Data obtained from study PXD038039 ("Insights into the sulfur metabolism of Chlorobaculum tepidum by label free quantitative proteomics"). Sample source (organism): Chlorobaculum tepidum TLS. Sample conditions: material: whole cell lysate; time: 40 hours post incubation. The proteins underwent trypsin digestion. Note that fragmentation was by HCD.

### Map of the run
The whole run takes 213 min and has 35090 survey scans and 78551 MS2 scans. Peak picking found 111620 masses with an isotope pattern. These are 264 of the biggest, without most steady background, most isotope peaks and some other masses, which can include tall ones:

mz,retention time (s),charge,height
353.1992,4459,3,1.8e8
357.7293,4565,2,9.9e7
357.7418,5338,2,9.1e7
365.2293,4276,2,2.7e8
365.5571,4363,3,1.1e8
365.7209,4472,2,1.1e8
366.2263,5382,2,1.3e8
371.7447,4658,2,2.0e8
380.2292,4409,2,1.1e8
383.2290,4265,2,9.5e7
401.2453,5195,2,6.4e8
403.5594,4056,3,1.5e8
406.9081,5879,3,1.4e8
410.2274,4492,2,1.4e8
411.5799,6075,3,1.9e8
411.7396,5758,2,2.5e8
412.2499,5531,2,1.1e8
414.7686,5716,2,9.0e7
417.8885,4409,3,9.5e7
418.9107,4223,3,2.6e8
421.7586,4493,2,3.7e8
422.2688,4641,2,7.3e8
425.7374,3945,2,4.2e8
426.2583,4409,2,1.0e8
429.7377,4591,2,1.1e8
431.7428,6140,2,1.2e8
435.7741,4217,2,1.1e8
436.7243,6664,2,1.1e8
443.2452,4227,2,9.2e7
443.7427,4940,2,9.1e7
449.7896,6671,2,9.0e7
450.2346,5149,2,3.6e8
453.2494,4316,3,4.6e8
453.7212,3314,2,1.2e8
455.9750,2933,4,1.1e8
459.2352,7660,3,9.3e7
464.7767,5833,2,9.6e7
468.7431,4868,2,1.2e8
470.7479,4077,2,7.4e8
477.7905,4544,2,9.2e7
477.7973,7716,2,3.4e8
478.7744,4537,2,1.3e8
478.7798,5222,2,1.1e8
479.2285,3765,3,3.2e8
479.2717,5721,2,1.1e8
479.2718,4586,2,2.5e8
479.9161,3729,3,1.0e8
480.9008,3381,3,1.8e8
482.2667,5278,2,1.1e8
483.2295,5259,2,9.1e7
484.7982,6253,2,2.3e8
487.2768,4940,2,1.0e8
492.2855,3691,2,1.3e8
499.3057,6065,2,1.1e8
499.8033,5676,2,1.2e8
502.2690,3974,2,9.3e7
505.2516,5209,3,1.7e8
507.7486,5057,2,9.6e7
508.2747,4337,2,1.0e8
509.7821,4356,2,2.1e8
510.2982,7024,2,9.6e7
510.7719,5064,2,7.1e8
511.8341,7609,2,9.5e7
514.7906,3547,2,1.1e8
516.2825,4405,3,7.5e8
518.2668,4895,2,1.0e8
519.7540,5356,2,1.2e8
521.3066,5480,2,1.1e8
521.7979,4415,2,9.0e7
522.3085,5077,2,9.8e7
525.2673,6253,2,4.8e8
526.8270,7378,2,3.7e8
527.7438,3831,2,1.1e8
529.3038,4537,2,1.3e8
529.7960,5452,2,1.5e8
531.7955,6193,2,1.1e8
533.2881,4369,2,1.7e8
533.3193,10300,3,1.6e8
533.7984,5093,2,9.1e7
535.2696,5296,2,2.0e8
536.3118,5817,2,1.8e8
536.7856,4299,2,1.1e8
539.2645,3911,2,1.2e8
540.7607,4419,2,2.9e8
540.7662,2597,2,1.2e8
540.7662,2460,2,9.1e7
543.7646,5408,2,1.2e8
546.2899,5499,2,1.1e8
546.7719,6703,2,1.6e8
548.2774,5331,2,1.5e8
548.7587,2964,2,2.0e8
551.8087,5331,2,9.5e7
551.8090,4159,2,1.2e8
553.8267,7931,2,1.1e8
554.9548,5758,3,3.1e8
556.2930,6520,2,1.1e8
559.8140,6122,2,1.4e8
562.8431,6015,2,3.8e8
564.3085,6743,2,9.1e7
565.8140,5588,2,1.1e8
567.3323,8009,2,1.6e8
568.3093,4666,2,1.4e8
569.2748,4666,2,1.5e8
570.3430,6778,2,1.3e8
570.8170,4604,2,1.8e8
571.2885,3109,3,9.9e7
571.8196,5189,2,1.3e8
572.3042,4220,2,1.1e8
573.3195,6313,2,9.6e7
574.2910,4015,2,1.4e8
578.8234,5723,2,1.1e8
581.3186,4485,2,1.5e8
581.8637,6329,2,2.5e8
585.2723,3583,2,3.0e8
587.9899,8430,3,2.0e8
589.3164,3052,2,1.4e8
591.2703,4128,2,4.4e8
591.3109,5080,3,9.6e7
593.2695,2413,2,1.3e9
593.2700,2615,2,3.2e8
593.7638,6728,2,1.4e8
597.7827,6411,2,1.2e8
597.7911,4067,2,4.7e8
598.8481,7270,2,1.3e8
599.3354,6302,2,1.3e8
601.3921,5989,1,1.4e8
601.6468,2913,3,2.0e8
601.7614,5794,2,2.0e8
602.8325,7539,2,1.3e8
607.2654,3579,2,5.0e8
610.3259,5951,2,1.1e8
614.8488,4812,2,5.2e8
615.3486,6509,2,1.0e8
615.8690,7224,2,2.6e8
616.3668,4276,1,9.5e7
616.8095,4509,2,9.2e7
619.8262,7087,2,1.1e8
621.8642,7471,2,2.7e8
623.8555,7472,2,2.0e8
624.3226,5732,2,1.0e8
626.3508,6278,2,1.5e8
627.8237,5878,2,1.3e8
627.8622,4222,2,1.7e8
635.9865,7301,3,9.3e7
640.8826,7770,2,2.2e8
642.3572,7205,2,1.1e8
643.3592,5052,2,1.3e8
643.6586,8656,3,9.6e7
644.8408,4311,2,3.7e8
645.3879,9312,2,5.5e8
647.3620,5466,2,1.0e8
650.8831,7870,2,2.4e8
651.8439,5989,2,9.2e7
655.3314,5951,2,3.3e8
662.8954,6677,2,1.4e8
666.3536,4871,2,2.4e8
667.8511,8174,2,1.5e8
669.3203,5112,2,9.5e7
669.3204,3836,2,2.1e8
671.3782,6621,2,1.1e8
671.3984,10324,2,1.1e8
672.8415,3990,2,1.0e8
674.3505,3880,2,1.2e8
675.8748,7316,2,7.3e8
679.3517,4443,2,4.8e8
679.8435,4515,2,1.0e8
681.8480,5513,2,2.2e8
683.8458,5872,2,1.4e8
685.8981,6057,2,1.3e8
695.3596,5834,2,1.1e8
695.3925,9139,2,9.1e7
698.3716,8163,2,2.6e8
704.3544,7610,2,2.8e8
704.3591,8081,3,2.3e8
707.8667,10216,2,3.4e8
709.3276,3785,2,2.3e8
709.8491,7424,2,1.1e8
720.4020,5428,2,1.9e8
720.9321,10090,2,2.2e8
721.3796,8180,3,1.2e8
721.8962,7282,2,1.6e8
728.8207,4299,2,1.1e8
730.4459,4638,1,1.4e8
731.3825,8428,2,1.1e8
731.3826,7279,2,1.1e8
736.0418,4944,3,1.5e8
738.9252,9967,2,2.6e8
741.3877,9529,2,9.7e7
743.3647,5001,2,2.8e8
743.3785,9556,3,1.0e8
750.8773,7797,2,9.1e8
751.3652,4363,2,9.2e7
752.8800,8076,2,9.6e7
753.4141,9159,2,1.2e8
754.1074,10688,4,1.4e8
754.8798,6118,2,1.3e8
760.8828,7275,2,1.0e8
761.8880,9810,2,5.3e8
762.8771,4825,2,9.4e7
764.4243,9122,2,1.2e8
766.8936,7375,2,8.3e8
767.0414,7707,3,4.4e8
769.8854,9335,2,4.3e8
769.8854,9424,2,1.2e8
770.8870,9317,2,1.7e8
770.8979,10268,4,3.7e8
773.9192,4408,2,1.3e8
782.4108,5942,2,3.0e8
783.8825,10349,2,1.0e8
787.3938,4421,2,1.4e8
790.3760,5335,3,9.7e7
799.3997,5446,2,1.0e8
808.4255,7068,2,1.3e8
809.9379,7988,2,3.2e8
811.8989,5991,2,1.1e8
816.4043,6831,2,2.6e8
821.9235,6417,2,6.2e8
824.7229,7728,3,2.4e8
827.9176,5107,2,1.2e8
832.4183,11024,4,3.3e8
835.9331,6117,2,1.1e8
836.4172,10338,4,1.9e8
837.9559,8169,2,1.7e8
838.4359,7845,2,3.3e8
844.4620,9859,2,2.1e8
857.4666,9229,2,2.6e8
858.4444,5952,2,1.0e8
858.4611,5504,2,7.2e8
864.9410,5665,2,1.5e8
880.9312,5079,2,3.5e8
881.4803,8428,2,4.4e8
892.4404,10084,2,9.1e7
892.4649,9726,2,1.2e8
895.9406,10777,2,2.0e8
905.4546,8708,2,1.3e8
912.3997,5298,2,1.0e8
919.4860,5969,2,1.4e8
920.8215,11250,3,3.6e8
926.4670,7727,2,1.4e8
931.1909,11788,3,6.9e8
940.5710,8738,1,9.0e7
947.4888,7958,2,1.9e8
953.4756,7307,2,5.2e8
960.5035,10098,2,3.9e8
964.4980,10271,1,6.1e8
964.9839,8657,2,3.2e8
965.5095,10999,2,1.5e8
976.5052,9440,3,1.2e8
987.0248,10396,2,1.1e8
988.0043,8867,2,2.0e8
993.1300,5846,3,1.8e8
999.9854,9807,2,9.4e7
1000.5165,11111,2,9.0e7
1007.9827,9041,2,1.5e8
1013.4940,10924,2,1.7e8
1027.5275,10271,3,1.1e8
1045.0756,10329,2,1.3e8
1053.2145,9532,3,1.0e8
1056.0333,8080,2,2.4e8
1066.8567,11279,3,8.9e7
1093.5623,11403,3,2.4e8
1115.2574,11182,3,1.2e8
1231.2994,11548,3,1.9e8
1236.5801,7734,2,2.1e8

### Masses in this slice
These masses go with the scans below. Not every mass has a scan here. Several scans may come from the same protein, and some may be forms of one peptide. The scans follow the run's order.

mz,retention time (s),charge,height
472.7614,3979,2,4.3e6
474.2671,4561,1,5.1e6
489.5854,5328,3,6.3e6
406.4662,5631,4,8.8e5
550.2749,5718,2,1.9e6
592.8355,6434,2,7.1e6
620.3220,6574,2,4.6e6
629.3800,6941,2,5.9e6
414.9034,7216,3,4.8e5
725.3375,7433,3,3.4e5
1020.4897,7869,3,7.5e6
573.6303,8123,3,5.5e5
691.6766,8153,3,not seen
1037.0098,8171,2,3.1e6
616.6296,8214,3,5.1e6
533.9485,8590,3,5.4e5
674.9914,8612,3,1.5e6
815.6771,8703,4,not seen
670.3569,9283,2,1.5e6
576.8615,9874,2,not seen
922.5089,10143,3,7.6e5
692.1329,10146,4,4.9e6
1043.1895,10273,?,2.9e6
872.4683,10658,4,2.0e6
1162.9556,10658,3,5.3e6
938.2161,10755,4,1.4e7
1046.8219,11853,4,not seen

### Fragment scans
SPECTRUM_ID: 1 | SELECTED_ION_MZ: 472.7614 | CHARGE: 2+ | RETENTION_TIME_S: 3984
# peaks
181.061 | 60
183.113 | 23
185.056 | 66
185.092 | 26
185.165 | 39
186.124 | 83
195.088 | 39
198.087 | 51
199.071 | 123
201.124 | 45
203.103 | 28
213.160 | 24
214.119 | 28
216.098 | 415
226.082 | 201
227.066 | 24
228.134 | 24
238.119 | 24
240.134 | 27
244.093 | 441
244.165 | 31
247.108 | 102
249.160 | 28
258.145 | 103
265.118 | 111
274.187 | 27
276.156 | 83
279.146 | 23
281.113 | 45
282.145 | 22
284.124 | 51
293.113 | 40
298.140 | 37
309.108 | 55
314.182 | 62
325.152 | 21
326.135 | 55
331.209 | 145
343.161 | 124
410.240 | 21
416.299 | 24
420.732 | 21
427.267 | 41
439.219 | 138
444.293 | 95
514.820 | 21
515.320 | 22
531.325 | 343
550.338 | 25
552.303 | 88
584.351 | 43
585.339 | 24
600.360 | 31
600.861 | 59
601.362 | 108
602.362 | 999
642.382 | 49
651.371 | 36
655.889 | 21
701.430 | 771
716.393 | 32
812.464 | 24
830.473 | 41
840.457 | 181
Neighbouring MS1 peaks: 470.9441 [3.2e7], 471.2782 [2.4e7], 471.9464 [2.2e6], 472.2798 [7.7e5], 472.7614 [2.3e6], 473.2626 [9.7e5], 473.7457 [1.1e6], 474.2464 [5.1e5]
Sequence: NEVASLGVR (prob. 0.99)
Source protein: Oxidoreductase, short-chain dehydrogenase/reductase family (CT1308, Q8KCV2)
Assignments:
- y2, 274.187
- y3, 331.209
- y4, 444.293
- y5, 531.325
- y6, 602.362
- y7, 701.430
- y8, 830.473
- b2, 244.093
- b3, 343.161
- y3-NH3, 314.182
- y4-NH3, 427.267
- y6-H2O, 584.351
- y6-NH3, 585.339
- y8-H2O, 812.464
- b2-H2O, 226.082
- b2-NH3, 227.066
- b3-H2O, 325.152
- b3-NH3, 326.135
- a2, 216.098
- int(SL-H2O), 183.113
- int(SL), 201.124
- int(VAS-H2O), 240.134
- int(VAS), 258.145

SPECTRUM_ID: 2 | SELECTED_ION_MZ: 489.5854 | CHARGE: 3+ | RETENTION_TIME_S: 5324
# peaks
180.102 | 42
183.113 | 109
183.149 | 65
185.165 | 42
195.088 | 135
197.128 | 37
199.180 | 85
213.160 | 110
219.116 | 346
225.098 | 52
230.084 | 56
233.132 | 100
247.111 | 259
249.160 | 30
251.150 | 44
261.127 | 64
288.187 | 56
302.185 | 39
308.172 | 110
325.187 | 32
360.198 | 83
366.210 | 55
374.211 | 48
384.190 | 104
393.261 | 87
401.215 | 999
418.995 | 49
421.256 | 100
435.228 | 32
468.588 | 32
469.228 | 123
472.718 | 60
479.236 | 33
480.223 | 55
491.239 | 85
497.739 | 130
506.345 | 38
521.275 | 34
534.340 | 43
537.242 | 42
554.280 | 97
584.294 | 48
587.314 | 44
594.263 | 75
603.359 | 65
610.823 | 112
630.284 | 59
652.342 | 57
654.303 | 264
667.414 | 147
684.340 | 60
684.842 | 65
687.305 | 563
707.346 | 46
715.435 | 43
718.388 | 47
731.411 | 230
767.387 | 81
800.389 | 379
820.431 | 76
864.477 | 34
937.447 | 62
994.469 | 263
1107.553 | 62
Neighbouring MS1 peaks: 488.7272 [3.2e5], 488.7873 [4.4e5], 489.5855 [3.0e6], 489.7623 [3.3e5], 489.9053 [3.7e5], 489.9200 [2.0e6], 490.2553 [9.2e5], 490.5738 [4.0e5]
Sequence: VM[Oxidation]LIGHLGNDPER (prob. 0.99)
Source protein: Single-stranded DNA-binding protein 1 (ssb1, Q8KB47)
Assignments:
- y3, 401.215
- y5, 630.284
- y6, 687.305
- y7, 800.389
- y8, 937.447
- y8^2+, 469.228
- y9, 994.469
- y9^2+, 497.739
- y10, 1107.553
- y10^2+, 554.280
- y11^2+, 610.823
- y12^2+, 684.340
- b2, 247.111
- b3, 360.198
- y3-NH3, 384.190
- y12-CH4SO^2+, 652.342
- b2-CH4SO, 183.113
- b6-CH4SO, 603.359
- a2, 219.116
- int(GH), 195.088
- int(M[Oxidation]L-CO), 233.132
- int(HL), 251.150
- int(M[Oxidation]L), 261.127
- int(IGH), 308.172
- int(M[Oxidation]LI), 374.211
- int(LIGH), 421.256
- y12^2+ M+1, 684.842

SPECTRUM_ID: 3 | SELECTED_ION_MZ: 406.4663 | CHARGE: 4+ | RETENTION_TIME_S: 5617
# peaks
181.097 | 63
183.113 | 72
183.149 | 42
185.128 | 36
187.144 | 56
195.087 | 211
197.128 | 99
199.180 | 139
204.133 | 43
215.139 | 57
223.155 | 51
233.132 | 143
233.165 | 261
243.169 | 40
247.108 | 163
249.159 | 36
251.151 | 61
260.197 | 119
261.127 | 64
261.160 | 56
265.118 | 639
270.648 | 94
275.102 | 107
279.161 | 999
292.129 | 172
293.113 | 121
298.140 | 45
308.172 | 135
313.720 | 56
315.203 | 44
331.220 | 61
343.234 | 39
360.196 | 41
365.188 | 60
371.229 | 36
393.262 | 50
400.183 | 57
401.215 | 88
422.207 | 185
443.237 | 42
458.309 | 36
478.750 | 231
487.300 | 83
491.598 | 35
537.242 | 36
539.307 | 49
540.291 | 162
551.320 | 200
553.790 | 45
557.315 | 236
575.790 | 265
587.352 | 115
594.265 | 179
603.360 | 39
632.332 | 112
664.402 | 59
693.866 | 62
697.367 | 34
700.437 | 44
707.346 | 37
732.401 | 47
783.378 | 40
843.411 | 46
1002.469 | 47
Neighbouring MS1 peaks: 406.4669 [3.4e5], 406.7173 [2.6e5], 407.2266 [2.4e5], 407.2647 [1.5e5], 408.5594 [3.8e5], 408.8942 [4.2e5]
Relative to scan 2, the neutral mass is about 156.10 Da heavier. Shared peaks include scan 2's b2 and b3. Moved by the same mass, divided by the ion's charge: scan 2's y3 to 557.315 (y4 here), y6 to 843.411 (y7 here), y9^2+ to 575.790 (y10^2+ here), y10^2+ to 632.332 (y11^2+ here).
Sequence: VM[Oxidation]LIGHLGNDPERR (prob. 0.99)
Source protein: Single-stranded DNA-binding protein 1 (ssb1, Q8KB47)
Assignments:
- y2, 331.220
- y4, 557.315
- y4^2+, 279.161
- y7, 843.411
- y7^2+, 422.207
- y8^2+, 478.750
- y9^3+, 365.188
- y10^2+, 575.790
- y11^2+, 632.332
- b2, 247.108
- b3, 360.196
- y3-NH3, 443.237
- y4-H2O, 539.307
- y4-NH3, 540.291
- y4-NH3^2+, 270.648
- b2-CH4SO, 183.113
- b6-CH4SO, 603.360
- int(IGH), 308.172
- int(LGND), 400.183

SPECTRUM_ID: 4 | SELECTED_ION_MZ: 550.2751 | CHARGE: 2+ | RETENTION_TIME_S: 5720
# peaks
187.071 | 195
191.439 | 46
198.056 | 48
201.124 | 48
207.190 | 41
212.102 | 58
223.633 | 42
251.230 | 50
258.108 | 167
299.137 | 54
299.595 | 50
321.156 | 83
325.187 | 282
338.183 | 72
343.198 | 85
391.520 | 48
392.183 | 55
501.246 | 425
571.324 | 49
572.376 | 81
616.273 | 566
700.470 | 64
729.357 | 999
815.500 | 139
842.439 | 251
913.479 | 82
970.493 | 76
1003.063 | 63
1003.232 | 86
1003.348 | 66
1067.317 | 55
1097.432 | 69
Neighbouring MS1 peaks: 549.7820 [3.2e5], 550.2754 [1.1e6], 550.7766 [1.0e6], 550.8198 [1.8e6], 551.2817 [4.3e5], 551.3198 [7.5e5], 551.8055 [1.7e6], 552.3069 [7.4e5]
Sequence: EGAILDYYR (prob. 0.99)
Source protein: AslB/AtsB family protein (CT0792, Q8KE97)
Assignments:
- y2, 338.183
- y3, 501.246
- y4, 616.273
- y5, 729.357
- y6, 842.439
- y7, 913.479
- y8, 970.493
- b2, 187.071
- b3, 258.108
- y2-NH3, 321.156
- int(LDY), 392.183

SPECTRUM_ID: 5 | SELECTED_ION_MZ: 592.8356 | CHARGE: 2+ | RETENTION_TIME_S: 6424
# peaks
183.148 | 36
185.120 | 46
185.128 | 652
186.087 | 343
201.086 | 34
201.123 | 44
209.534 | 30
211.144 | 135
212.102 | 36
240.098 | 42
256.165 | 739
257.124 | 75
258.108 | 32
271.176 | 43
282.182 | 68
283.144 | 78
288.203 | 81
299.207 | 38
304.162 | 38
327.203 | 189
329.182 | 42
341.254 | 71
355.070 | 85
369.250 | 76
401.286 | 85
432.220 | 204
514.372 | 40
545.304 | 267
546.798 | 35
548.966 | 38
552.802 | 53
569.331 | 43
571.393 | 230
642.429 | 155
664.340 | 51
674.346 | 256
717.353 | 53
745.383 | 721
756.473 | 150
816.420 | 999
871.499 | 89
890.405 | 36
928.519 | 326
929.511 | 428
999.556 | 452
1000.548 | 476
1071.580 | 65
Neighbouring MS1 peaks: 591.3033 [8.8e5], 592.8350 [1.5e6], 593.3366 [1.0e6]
Sequence: LAALAAELGAER (prob. 0.99)
Source protein: Oxidoreductase, short-chain dehydrogenase/reductase family (CT1308, Q8KCV2)
Assignments:
- y2, 304.162
- y4, 432.220
- y5, 545.304
- y6, 674.346
- y7, 745.383
- y8, 816.420
- y9, 929.511
- y10, 1000.548
- y11, 1071.580
- b2, 185.128
- b3, 256.165
- b4, 369.250
- a4, 341.254
- int(AE), 201.086
- int(GAE-H2O), 240.098
- int(GAE), 258.108
- int(AALA), 327.203

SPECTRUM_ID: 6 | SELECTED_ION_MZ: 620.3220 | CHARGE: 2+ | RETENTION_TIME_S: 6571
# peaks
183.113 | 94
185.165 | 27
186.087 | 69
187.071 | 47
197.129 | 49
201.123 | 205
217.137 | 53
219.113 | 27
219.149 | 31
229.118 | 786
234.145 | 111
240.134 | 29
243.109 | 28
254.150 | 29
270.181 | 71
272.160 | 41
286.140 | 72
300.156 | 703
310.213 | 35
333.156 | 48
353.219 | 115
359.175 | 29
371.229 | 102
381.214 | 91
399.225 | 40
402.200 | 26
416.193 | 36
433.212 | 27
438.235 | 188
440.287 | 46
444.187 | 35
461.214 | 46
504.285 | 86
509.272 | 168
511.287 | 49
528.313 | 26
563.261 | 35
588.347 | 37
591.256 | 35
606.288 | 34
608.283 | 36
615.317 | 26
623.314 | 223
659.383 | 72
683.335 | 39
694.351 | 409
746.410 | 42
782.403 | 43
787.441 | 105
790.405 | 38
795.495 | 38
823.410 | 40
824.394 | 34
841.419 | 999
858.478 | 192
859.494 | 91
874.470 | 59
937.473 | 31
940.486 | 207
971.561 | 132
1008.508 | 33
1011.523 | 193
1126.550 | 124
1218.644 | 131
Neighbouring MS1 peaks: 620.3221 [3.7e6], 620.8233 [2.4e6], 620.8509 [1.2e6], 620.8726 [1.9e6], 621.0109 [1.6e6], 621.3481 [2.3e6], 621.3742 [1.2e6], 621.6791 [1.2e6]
Sequence: LDAVFANAGFSK (prob. 0.99)
Source protein: Oxidoreductase, short-chain dehydrogenase/reductase family (CT1308, Q8KCV2)
Assignments:
- y2, 234.145
- y3, 381.214
- y4, 438.235
- y5, 509.272
- y6, 623.314
- y7, 694.351
- y8, 841.419
- y9, 940.486
- y10, 1011.523
- y11, 1126.550
- b2, 229.118
- b3, 300.156
- b4, 399.225
- y6-NH3, 606.288
- y8-H2O, 823.410
- y8-NH3, 824.394
- a2, 201.123
- a3, 272.160
- a4, 371.229
- int(AN), 186.087
- int(DA), 187.071
- int(FA), 219.113
- int(NAG), 243.109
- int(DAV), 286.140
- int(FAN), 333.156

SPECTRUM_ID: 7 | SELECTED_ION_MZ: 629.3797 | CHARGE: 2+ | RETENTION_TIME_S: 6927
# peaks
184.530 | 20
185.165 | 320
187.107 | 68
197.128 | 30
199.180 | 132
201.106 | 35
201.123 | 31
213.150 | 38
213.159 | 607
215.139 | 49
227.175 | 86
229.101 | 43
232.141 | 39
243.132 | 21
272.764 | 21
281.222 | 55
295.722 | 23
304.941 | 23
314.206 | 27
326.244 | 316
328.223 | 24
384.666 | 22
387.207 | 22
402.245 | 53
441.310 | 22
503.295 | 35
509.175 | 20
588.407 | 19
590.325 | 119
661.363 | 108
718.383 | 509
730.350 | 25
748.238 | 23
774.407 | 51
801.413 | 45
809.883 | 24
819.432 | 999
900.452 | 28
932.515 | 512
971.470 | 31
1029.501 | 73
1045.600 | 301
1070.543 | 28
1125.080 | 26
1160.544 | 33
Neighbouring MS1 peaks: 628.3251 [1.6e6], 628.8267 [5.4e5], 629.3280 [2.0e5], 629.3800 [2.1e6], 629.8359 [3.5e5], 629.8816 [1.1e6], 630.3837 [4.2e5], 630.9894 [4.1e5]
Sequence: VLLITGASTGIGR (prob. 0.99)
Source protein: Oxidoreductase, short-chain dehydrogenase/reductase family (CT1308, Q8KCV2)
Assignments:
- y2, 232.141
- y4, 402.245
- y5, 503.295
- y6, 590.325
- y7, 661.363
- y8, 718.383
- y9, 819.432
- y10, 932.515
- y11, 1045.600
- b2, 213.159
- b3, 326.244
- y9-H2O, 801.413
- a2, 185.165
- int(IT-H2O), 197.128
- int(LL-CO), 199.180
- int(IT), 215.139
- int(LL), 227.175
- int(LIT), 328.223
- int(LLIT), 441.310

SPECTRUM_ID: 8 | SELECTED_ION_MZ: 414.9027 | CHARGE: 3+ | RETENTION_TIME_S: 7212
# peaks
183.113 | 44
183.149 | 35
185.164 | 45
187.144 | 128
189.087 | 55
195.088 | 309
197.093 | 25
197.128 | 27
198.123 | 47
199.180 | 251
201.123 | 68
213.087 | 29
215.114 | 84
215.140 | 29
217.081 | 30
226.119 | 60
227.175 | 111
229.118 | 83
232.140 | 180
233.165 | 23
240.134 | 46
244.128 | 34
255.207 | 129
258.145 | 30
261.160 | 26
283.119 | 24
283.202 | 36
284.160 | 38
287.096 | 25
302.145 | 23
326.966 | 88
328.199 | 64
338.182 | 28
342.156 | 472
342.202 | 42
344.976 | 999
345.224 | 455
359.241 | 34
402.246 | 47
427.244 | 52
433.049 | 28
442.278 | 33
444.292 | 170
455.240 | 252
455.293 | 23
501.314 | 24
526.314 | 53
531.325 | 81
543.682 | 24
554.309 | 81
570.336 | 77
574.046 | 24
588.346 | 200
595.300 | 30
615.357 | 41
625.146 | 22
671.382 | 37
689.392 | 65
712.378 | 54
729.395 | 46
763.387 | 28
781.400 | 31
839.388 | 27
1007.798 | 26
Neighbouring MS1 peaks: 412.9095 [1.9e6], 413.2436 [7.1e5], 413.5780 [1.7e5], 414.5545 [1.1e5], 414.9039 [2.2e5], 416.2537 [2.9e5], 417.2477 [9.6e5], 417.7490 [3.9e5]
Sequence: GHFLVTGSVLGR (prob. 0.99)
Source protein: Oxidoreductase, short-chain dehydrogenase/reductase family (CT1308, Q8KCV2)
Assignments:
- y2, 232.140
- y3, 345.224
- y4, 444.292
- y5, 531.325
- y6, 588.346
- y7, 689.392
- b2, 195.088
- b3, 342.156
- b4, 455.240
- b5, 554.309
- b7, 712.378
- y2-NH3, 215.114
- y3-NH3, 328.199
- y6-H2O, 570.336
- y7-H2O, 671.382
- b8-H2O, 781.400
- a4, 427.244
- a5, 526.314
- int(VT-H2O), 183.113
- int(VT), 201.123
- int(GSV-H2O), 226.119
- int(FL-CO), 233.165
- int(VTG-H2O), 240.134
- int(GSV), 244.128
- int(VTG), 258.145
- int(FL), 261.160

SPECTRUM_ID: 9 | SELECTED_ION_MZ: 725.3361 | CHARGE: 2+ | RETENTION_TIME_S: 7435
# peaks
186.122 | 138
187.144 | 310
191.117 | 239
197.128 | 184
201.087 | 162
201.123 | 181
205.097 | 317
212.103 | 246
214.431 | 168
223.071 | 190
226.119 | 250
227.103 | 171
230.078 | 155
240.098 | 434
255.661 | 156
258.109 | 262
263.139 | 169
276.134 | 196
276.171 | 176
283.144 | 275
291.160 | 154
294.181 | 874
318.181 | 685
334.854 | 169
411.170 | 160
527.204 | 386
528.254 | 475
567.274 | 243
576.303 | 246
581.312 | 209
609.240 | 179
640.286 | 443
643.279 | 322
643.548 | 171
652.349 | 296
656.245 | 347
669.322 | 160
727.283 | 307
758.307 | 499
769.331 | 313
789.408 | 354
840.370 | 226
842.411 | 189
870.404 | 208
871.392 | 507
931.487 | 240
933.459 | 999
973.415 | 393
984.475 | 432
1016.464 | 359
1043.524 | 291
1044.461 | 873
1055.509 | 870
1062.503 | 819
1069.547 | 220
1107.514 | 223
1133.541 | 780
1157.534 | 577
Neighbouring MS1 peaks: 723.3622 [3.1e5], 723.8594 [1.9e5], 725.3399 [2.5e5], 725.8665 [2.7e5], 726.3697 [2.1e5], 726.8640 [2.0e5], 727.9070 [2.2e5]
Sequence: no reliable match

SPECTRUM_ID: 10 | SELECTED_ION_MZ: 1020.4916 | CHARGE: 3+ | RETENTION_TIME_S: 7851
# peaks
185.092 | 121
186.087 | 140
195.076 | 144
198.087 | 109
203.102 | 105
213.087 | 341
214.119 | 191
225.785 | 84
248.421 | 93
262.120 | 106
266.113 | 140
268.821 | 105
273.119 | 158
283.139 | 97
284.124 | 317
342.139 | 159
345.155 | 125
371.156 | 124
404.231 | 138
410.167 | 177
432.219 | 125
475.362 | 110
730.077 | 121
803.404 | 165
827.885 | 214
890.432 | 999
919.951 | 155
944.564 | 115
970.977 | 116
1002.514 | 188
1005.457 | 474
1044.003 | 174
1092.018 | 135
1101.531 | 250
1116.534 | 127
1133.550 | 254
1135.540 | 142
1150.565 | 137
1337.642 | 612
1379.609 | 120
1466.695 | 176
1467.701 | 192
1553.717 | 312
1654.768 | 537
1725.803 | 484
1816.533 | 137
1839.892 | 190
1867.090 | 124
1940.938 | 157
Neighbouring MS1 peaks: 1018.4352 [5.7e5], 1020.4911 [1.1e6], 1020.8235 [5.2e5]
Sequence: ETASGQSVVNFTLATSEGFKDSSGNLQER (prob. 0.90)
Source protein: Single-stranded DNA-binding protein 1 (ssb1, Q8KB47)
Assignments:
- y3, 432.219
- y7, 803.404
- y8, 890.432
- y9, 1005.457
- y10, 1133.550
- y12, 1337.642
- y13, 1466.695
- y14, 1553.717
- y15, 1654.768
- y15^2+, 827.885
- y16, 1725.803
- y17^2+, 919.951
- y19^2+, 1044.003
- y21^2+, 1150.565
- y10-NH3, 1116.534
- y20-H2O^2+, 1092.018
- b2-H2O, 213.087
- b3-H2O, 284.124
- b4-H2O, 371.156
- a2, 203.102
- int(GQ), 186.087
- int(VN), 214.119
- int(NF), 262.120
- int(SGQ), 273.119
- y13 M+1, 1467.701

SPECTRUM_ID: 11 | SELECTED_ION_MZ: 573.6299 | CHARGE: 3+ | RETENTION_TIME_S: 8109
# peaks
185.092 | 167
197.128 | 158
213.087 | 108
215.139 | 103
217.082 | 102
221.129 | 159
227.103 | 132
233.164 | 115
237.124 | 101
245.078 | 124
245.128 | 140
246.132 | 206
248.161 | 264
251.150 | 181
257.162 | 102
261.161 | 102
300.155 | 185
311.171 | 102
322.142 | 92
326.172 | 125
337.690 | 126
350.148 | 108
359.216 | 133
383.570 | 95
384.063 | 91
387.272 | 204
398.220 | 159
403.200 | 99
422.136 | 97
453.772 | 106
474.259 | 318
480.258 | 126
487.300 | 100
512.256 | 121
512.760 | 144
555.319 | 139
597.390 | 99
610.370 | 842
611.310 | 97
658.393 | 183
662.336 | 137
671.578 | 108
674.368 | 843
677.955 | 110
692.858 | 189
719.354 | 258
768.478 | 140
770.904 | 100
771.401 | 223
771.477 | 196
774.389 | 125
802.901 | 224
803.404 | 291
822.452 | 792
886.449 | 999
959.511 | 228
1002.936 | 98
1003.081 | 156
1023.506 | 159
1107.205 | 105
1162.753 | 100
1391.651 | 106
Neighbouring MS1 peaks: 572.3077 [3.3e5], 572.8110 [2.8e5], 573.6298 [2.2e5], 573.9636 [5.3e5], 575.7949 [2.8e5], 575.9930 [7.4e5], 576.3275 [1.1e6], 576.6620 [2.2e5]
Sequence: no confident match

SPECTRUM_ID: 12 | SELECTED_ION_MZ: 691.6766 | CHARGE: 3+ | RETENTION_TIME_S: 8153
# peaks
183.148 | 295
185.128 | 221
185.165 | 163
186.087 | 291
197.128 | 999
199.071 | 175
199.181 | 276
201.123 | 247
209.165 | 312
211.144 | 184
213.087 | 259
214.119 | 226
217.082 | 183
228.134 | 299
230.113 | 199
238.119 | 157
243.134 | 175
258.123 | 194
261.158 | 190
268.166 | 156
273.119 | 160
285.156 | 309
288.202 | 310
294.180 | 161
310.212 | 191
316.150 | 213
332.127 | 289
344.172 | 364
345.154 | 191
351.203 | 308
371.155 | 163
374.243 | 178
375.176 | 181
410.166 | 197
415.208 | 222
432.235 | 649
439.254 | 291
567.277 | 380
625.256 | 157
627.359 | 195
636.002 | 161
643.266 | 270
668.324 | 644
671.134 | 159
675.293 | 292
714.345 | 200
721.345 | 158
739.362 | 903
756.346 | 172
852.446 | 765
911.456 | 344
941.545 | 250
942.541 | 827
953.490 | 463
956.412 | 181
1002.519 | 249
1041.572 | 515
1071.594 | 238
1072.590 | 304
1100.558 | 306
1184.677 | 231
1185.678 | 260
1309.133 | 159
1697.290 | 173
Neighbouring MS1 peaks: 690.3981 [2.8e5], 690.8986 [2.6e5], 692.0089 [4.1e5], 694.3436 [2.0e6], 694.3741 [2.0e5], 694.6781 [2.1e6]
Relative to scan 10, the neutral mass is about 986.44 Da lighter. Shifted by that mass: scan 10's y12 to 351.203 (y3 here), y14 to 567.277 (y5 here), y15 to 668.324 (y6 here), y16 to 739.362 (y7 here).
Sequence: ETASGQSVVNFTLATSEGFK (prob. 0.90)
Source protein: Single-stranded DNA-binding protein 1 (ssb1, Q8KB47)
Assignments:
- y2, 294.180
- y3, 351.203
- y5, 567.277
- y6, 668.324
- y7, 739.362
- y8, 852.446
- y9, 953.490
- y10, 1100.558
- y7-H2O, 721.345
- b2-H2O, 213.087
- b4-H2O, 371.155
- b7-H2O, 643.266
- int(SGQ), 273.119

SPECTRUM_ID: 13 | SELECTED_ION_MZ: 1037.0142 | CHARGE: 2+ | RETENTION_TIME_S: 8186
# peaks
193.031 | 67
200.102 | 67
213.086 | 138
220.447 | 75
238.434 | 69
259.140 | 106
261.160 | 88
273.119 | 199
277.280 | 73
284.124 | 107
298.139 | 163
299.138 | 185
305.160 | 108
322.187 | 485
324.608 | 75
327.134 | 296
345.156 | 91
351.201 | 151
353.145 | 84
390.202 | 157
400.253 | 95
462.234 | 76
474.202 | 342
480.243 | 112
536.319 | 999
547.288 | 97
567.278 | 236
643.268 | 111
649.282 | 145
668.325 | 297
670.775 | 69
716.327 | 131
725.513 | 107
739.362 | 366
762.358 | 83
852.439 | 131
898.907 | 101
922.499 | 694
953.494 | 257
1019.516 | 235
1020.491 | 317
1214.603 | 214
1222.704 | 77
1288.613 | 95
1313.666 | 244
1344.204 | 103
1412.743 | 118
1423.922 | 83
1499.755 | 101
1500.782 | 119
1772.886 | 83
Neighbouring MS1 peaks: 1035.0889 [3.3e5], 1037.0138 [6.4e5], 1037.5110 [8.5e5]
The same neutral mass as scan 12, at another charge. Shared peaks include that scan's y3, y5, y6, y7, y8 and y9.
Sequence: ETASGQSVVNFTLATSEGFK (prob. 0.99)
Source protein: Single-stranded DNA-binding protein 1 (ssb1, Q8KB47)
Assignments:
- y3, 351.201
- y4, 480.243
- y5, 567.278
- y6, 668.325
- y7, 739.362
- y8, 852.439
- y9, 953.494
- y11, 1214.603
- y12, 1313.666
- y13, 1412.743
- y14, 1499.755
- y4-H2O, 462.234
- b2-H2O, 213.086
- b3-H2O, 284.124
- b7-H2O, 643.268
- int(SGQ), 273.119

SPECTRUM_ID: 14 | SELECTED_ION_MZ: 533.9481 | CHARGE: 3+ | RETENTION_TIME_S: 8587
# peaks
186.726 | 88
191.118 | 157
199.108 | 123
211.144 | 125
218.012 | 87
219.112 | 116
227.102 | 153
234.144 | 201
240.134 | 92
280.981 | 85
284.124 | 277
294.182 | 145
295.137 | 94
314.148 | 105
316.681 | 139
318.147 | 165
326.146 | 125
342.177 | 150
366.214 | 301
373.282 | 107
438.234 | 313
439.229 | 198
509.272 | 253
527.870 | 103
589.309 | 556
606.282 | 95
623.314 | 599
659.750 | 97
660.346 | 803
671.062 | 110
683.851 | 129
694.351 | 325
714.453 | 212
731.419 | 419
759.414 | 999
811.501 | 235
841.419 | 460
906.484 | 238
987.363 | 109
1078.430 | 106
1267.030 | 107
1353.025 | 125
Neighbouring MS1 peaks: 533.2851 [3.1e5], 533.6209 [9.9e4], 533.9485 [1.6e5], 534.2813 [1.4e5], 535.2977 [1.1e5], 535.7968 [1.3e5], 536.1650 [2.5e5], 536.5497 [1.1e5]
Compared with scan 6, the neutral mass is about 360.19 Da heavier. Shared peaks include scan 6's y2, y4, y5, y6, y7 and y8. Moved by the same mass: scan 6's b2 to 589.309 (b5 here), b3 to 660.346 (b6 here), b4 to 759.414 (b7 here).
Sequence: FGRLDAVFANAGFSK (prob. 0.99)
Source protein: Oxidoreductase, short-chain dehydrogenase/reductase family (CT1308, Q8KCV2)
Assignments:
- y2, 234.144
- y4, 438.234
- y5, 509.272
- y6, 623.314
- y7, 694.351
- y8, 841.419
- b5, 589.309
- b6, 660.346
- b7, 759.414
- b8, 906.484
- b13^2+, 683.851
- y6-NH3, 606.282
- a7, 731.419
- int(FA-CO), 191.118
- int(FA), 219.112
- int(ANAG), 314.148

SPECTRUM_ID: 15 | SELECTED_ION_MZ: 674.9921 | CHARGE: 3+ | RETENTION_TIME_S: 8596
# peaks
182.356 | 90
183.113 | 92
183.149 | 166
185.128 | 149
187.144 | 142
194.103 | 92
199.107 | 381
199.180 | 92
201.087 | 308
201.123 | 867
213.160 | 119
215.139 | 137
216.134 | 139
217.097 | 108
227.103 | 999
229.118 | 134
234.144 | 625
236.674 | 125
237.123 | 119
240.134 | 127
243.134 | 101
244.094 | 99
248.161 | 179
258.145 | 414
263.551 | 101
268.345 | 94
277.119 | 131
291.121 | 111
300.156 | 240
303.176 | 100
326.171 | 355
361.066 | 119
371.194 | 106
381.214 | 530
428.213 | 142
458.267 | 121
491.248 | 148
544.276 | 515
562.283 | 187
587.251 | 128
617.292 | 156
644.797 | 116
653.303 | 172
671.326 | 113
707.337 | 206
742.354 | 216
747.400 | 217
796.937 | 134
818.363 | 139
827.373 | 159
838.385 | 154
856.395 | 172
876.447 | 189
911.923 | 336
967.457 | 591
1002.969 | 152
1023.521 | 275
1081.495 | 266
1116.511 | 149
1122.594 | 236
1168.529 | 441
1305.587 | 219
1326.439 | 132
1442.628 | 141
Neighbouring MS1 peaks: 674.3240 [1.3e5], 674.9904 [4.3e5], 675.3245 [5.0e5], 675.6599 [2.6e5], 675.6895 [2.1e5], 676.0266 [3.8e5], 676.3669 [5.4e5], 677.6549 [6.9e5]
Sequence: SLGIEAFHSNPYYYFSK (prob. 0.99)
Source protein: AslB/AtsB family protein (CT0792, Q8KE97)
Assignments:
- y2, 234.144
- y3, 381.214
- y4, 544.276
- y5, 707.337
- y7, 967.457
- y8, 1081.495
- y9, 1168.529
- y10, 1305.587
- y10^2+, 653.303
- y15^2+, 911.923
- b2, 201.123
- b3, 258.145
- y2-H2O, 216.134
- y13-NH3^2+, 818.363
- b2-H2O, 183.113
- b3-H2O, 240.134
- int(EA), 201.087
- int(IE-CO), 215.139
- int(IE), 243.134
- int(GIE), 300.156
- int(GIEA), 371.194
- int(PYYY), 587.251

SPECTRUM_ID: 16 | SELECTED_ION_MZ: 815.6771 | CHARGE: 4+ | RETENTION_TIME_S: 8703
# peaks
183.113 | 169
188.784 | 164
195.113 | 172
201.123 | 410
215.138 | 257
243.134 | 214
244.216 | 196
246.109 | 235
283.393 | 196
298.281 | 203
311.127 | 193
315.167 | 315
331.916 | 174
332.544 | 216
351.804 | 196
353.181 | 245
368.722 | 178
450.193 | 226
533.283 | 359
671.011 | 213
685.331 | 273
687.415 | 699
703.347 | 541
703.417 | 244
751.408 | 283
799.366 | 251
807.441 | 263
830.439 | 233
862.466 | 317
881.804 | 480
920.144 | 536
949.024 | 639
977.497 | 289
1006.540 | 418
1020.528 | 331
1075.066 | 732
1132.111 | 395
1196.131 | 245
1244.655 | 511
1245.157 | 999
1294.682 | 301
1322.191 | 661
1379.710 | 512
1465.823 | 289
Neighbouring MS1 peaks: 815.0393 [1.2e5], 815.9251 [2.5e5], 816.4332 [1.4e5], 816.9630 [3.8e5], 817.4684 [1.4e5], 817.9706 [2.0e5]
Sequence: ISSTIDGPPELHDFQRPVNGGGPSLGAVLATR selected as M+1 (prob. 0.90)
Source protein: AslB/AtsB family protein (CT0792, Q8KE97)
Assignments:
- y7, 687.415
- y16, 1465.823
- y19^2+, 949.024
- y20^2+, 1006.540
- y21^2+, 1075.066
- y23^2+, 1196.131
- y24^2+, 1244.655
- y25^3+, 862.466
- b2, 201.123
- b2-H2O, 183.113
- y24^2+ M+1, 1245.157

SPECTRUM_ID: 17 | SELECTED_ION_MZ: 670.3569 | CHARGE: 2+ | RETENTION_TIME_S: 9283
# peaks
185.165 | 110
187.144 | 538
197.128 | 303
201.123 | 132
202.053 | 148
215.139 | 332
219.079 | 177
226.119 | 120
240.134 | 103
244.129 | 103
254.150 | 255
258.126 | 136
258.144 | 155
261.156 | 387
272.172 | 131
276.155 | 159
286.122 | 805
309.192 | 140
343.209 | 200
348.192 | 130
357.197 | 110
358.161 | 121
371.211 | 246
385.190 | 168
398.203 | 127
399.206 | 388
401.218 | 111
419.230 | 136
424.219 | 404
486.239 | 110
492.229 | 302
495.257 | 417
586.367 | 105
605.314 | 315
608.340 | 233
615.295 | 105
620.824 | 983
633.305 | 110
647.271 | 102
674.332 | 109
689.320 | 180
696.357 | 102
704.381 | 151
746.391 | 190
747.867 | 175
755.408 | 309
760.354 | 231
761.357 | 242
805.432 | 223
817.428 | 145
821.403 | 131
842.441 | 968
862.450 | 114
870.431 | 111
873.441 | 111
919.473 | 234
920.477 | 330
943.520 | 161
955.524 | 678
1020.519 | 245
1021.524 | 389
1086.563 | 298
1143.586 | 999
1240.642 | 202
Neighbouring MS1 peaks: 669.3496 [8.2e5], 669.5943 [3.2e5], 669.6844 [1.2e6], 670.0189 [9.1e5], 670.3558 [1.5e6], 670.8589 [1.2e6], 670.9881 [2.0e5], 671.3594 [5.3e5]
Sequence: VPGMLSFLAYNK (prob. 0.99)
Source protein: Cytochrome d ubiquinol oxidase, subunit I (cydA, Q8KBG9)
Assignments:
- y2, 261.156
- y3, 424.219
- y4, 495.257
- y5, 608.340
- y6, 755.408
- y7, 842.441
- y8, 955.524
- y9, 1086.563
- y10, 1143.586
- y11, 1240.642
- y11^2+, 620.824
- b2, 197.128
- b3, 254.150
- b4, 385.190
- y2-NH3, 244.129
- a4, 357.197
- int(LS), 201.123
- int(PGM), 286.122
- int(LSF), 348.192
- int(PGML), 399.206
- int(SFLA), 419.230
- int(PGMLS), 486.239
- int(PGMLSF), 633.305

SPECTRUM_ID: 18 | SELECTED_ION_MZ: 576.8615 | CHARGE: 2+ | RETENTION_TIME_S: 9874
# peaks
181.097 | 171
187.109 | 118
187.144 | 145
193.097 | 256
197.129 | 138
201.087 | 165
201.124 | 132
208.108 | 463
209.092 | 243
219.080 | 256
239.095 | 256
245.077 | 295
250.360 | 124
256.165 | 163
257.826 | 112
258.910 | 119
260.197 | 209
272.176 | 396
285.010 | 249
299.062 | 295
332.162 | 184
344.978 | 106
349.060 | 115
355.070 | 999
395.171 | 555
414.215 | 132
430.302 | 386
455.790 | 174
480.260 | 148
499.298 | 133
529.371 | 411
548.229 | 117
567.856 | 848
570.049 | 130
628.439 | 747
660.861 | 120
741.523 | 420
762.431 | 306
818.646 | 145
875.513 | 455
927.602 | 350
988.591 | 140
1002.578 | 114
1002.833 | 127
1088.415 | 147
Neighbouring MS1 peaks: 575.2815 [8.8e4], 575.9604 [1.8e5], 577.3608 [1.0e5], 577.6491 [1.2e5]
Sequence: QPWIVVGLLK (prob. 0.99)
Source protein: Cytochrome d ubiquinol oxidase, subunit I (cydA, Q8KBG9)
Assignments:
- y2, 260.197
- y4, 430.302
- y5, 529.371
- y6, 628.439
- y7, 741.523
- y8, 927.602
- y8-NH3^2+, 455.790
- b2-H2O, 208.108
- b2-NH3, 209.092
- b3-NH3, 395.171
- b7-H2O, 762.431
- b8-H2O, 875.513
- b9-H2O, 988.591
- parent-H2O^2+, 567.856
- int(VVG), 256.165

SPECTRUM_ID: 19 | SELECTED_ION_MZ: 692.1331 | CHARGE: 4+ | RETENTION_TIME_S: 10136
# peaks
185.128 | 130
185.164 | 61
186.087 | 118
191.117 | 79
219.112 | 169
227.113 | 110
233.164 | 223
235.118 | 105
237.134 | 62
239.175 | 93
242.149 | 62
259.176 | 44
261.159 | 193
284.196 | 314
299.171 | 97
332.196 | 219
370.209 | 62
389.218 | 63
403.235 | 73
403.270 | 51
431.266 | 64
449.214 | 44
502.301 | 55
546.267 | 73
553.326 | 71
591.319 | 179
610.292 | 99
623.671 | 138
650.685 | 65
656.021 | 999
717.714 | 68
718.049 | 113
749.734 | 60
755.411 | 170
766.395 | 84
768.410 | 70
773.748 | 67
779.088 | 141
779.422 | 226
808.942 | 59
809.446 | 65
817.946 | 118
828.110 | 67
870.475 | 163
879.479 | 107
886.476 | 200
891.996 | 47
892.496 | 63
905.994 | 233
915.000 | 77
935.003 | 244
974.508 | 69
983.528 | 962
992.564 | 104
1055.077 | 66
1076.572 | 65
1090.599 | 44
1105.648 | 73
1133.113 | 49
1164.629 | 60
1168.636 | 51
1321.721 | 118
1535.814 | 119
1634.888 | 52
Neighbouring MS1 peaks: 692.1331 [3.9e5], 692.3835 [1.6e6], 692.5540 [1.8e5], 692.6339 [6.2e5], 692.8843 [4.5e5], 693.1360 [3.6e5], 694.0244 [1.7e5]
Sequence: AVLFALGQPPHVDVSEIIIRPTGQAH (prob. 0.98)
Source protein: Oxidoreductase, short-chain dehydrogenase/reductase family (CT1308, Q8KCV2)
Assignments:
- y2, 227.113
- y6, 610.292
- y7, 766.395
- y8, 879.479
- y9, 992.564
- y10, 1105.648
- y10^2+, 553.326
- y12, 1321.721
- y14, 1535.814
- y14^2+, 768.410
- y15, 1634.888
- y15^2+, 817.946
- y16^2+, 886.476
- y16^3+, 591.319
- y17^2+, 935.003
- y17^3+, 623.671
- y18^2+, 983.528
- y18^3+, 656.021
- y20^3+, 717.714
- y21^3+, 755.411
- y22^3+, 779.088
- y23^3+, 828.110
- b3, 284.196
- b4, 431.266
- b5, 502.301
- y15-H2O^2+, 808.942
- a4, 403.270
- int(AL), 185.128
- int(GQ), 186.087
- int(FA-CO), 191.117
- int(FA), 219.112
- int(LF-CO), 233.164
- int(PH), 235.118
- int(HV), 237.134
- int(ALG), 242.149
- int(LF), 261.159
- int(LGQ), 299.171
- int(LFA), 332.196
- int(ALGQ), 370.209
- int(FALG), 389.218
- int(PHVD), 449.214
- int(PPHVD), 546.267
- y20^3+ M+1, 718.049
- y22^3+ M+1, 779.422
- y15-H2O^2+ M+1, 809.446

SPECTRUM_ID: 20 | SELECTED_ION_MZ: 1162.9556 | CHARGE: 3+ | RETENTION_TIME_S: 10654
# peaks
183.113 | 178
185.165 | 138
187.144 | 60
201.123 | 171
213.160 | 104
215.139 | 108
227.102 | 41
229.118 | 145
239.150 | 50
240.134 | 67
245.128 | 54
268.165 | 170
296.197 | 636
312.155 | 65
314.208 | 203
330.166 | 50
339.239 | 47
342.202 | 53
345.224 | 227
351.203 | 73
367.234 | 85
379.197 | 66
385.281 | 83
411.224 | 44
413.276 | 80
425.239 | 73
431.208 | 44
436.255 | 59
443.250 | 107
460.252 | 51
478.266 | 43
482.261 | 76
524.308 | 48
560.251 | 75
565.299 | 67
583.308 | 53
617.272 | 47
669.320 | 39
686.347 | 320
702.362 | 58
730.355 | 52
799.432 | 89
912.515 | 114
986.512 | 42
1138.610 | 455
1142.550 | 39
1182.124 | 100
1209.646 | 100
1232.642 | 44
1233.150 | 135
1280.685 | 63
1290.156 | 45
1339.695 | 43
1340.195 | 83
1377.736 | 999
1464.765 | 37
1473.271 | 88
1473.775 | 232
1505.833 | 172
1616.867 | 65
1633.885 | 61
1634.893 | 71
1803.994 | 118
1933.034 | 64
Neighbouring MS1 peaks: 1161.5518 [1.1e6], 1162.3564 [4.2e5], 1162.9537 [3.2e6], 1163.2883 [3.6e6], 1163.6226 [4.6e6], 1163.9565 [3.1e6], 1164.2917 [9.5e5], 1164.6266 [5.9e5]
Sequence: VTLVEPGIVDTPFWEGLQKPAAPELLPEDVAR (prob. 0.99)
Source protein: Oxidoreductase, short-chain dehydrogenase/reductase family (CT1308, Q8KCV2)
Assignments:
- y3, 345.224
- y4, 460.252
- y6, 686.347
- y7, 799.432
- y8, 912.515
- y10, 1138.610
- y11, 1209.646
- y12, 1280.685
- y13, 1377.736
- y14, 1505.833
- y15, 1633.885
- y17, 1803.994
- y18, 1933.034
- y21^2+, 1182.124
- y22^2+, 1232.642
- y23^2+, 1290.156
- y24^2+, 1339.695
- y27^2+, 1473.271
- b2, 201.123
- b3, 314.208
- b4, 413.276
- y6-NH3, 669.320
- y15-NH3, 1616.867
- y27-NH3^2+, 1464.765
- b2-H2O, 183.113
- b3-H2O, 296.197
- b5-H2O, 524.308
- a4, 385.281
- int(LV-CO), 185.165
- int(TL-CO), 187.144
- int(LV), 213.160
- int(TL), 215.139
- int(EP), 227.102
- int(VE), 229.118
- int(PAA), 240.134
- int(PF), 245.128
- int(PGI), 268.165
- int(LVE), 342.202
- int(PGIV), 367.234
- int(APEL), 411.224
- int(PFW), 431.208
- int(TLVE), 443.250
- int(PGIVD), 482.261
- int(PFWE), 560.251
- int(PGIVDT), 583.308
- int(PFWEG), 617.272
- int(PFWEGL), 730.355
- y24^2+ M+1, 1340.195
- y27^2+ M+1, 1473.775
- y15 M+1, 1634.893

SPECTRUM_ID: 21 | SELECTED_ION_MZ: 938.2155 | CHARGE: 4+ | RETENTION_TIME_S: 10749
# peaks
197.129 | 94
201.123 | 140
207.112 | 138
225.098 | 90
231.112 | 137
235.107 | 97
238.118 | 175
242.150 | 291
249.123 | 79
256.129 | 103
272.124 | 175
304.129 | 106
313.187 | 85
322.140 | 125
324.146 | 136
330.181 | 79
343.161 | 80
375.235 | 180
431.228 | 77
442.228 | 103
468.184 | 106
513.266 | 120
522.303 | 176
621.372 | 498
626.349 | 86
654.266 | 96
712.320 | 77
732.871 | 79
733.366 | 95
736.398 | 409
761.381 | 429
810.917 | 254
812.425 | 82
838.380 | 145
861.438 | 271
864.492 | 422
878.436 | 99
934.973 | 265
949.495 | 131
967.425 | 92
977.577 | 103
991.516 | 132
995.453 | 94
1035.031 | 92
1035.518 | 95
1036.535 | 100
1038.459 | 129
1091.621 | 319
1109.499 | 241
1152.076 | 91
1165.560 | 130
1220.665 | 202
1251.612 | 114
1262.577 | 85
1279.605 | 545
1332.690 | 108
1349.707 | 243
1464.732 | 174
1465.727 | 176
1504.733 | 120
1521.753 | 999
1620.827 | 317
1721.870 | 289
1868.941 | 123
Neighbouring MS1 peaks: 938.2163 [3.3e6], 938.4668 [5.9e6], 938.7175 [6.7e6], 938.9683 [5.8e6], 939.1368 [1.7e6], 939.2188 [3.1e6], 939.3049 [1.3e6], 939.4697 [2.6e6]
Sequence: VAAAEALWHSENPASFSLFTVGDEENLKDVFSIR (prob. 0.99)
Source protein: Cytochrome d ubiquinol oxidase, subunit I (cydA, Q8KBG9)
Assignments:
- y3, 375.235
- y4, 522.303
- y5, 621.372
- y6, 736.398
- y7, 864.492
- y8, 977.577
- y9, 1091.621
- y10, 1220.665
- y11, 1349.707
- y12, 1464.732
- y12^2+, 732.871
- y13, 1521.753
- y13^2+, 761.381
- y14, 1620.827
- y14^2+, 810.917
- y15, 1721.870
- y15^2+, 861.438
- y16, 1868.941
- y16^2+, 934.973
- y17^2+, 991.516
- y18^2+, 1035.031
- y20^2+, 1152.076
- b3, 242.150
- b4, 313.187
- b5, 442.228
- b6, 513.266
- b7, 626.349
- b8, 812.425
- b9, 949.495
- b11, 1165.560
- b12, 1279.605
- y11-NH3, 1332.690
- y13-NH3, 1504.733
- b12-NH3, 1262.577
- a12, 1251.612
- int(SL), 201.123
- int(SF-CO), 207.112
- int(HS), 225.098
- int(FT-H2O), 231.112
- int(SF), 235.107
- int(PAS-H2O), 238.118
- int(FT), 249.123
- int(PAS), 256.129
- int(AAE), 272.124
- int(SFS-H2O), 304.129
- int(SFS), 322.140
- int(WH), 324.146
- int(AAAE), 343.161
- int(HSEN), 468.184
- y12^2+ M+1, 733.366
- y12 M+1, 1465.727

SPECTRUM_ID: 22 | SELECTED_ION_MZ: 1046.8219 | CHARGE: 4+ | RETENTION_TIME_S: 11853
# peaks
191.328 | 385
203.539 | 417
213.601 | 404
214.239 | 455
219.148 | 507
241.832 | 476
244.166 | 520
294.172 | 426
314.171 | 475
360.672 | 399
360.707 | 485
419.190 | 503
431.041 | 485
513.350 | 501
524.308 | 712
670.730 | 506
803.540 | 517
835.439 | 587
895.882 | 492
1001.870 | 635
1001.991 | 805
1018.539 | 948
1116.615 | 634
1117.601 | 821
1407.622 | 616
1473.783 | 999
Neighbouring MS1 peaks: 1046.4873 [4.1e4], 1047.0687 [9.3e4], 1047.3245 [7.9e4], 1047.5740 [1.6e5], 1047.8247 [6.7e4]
Sequence: FVGDIFGVPLAIEALLAFFLESTFLGIWVFGWDRIPK (prob. 0.60)
Source protein: Cytochrome d ubiquinol oxidase, subunit I (cydA, Q8KBG9), if the peptide is right
Assignments:
- y2, 244.166
- y4, 513.350
- y8, 1018.539
- y9, 1117.601
- y12, 1473.783
- b4, 419.190
- b8, 835.439
- b11, 1116.615
- a2, 219.148
- int(AIE), 314.171
- int(PLAIE), 524.308

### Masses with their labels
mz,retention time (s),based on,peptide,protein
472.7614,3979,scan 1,NEVASLGVR,"Oxidoreductase, short-chain dehydrogenase/reductase family (Q8KCV2)"
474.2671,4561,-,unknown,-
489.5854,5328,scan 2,VM[Oxidation]LIGHLGNDPER,ssb1
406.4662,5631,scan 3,VM[Oxidation]LIGHLGNDPERR,ssb1
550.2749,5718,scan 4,EGAILDYYR,AslB/AtsB family protein (Q8KE97)
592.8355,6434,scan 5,LAALAAELGAER,"Oxidoreductase, short-chain dehydrogenase/reductase family (Q8KCV2)"
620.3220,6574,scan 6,LDAVFANAGFSK,"Oxidoreductase, short-chain dehydrogenase/reductase family (Q8KCV2)"
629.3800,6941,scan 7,VLLITGASTGIGR,"Oxidoreductase, short-chain dehydrogenase/reductase family (Q8KCV2)"
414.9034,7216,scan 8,GHFLVTGSVLGR,"Oxidoreductase, short-chain dehydrogenase/reductase family (Q8KCV2)"
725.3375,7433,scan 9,unknown,-
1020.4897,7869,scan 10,ETASGQSVVNFTLATSEGFKDSSGNLQER,ssb1
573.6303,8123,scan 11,unknown,-
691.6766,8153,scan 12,ETASGQSVVNFTLATSEGFK,ssb1
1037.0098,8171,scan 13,ETASGQSVVNFTLATSEGFK,ssb1
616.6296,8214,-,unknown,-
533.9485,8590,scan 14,FGRLDAVFANAGFSK,"Oxidoreductase, short-chain dehydrogenase/reductase family (Q8KCV2)"
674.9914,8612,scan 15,SLGIEAFHSNPYYYFSK,AslB/AtsB family protein (Q8KE97)
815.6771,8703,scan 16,ISSTIDGPPELHDFQRPVNGGGPSLGAVLATR selected as M+1,AslB/AtsB family protein (Q8KE97)
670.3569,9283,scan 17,VPGMLSFLAYNK,cydA
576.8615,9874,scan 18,QPWIVVGLLK,cydA
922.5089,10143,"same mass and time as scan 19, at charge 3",AVLFALGQPPHVDVSEIIIRPTGQAH,"Oxidoreductase, short-chain dehydrogenase/reductase family (Q8KCV2)"
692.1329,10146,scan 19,AVLFALGQPPHVDVSEIIIRPTGQAH,"Oxidoreductase, short-chain dehydrogenase/reductase family (Q8KCV2)"
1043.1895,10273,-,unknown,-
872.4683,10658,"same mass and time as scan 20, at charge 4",VTLVEPGIVDTPFWEGLQKPAAPELLPEDVAR,"Oxidoreductase, short-chain dehydrogenase/reductase family (Q8KCV2)"
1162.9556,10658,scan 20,VTLVEPGIVDTPFWEGLQKPAAPELLPEDVAR,"Oxidoreductase, short-chain dehydrogenase/reductase family (Q8KCV2)"
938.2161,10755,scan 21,VAAAEALWHSENPASFSLFTVGDEENLKDVFSIR,cydA
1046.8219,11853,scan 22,FVGDIFGVPLAIEALLAFFLESTFLGIWVFGWDRIPK (uncertain),"cydA, if the peptide is right"

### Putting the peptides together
- Scans 1, 5, 6, 7, 8, 14, 19 and 20: 8 peptides of Oxidoreductase, short-chain dehydrogenase/reductase family (CT1308, Q8KCV2). These scans cover residues 9-21, 44-55, 80-94, 135-146 and 170-236 of its 236 residues.
- Scans 2, 3, 10, 12 and 13: 4 peptides of Single-stranded DNA-binding protein 1 (ssb1, Q8KB47). These scans cover residues 8-50 of its 162 residues.
- Scans 4, 15 and 16: 3 peptides of AslB/AtsB family protein (CT0792, Q8KE97). These scans cover residues 125-156 and 180-205 of its 394 residues.
- Scans 17, 18 and 21: 3 peptides of Cytochrome d ubiquinol oxidase, subunit I (cydA, Q8KBG9). These scans cover residues 253-298 and 392-401 of its 451 residues. Scan 22 may belong here too.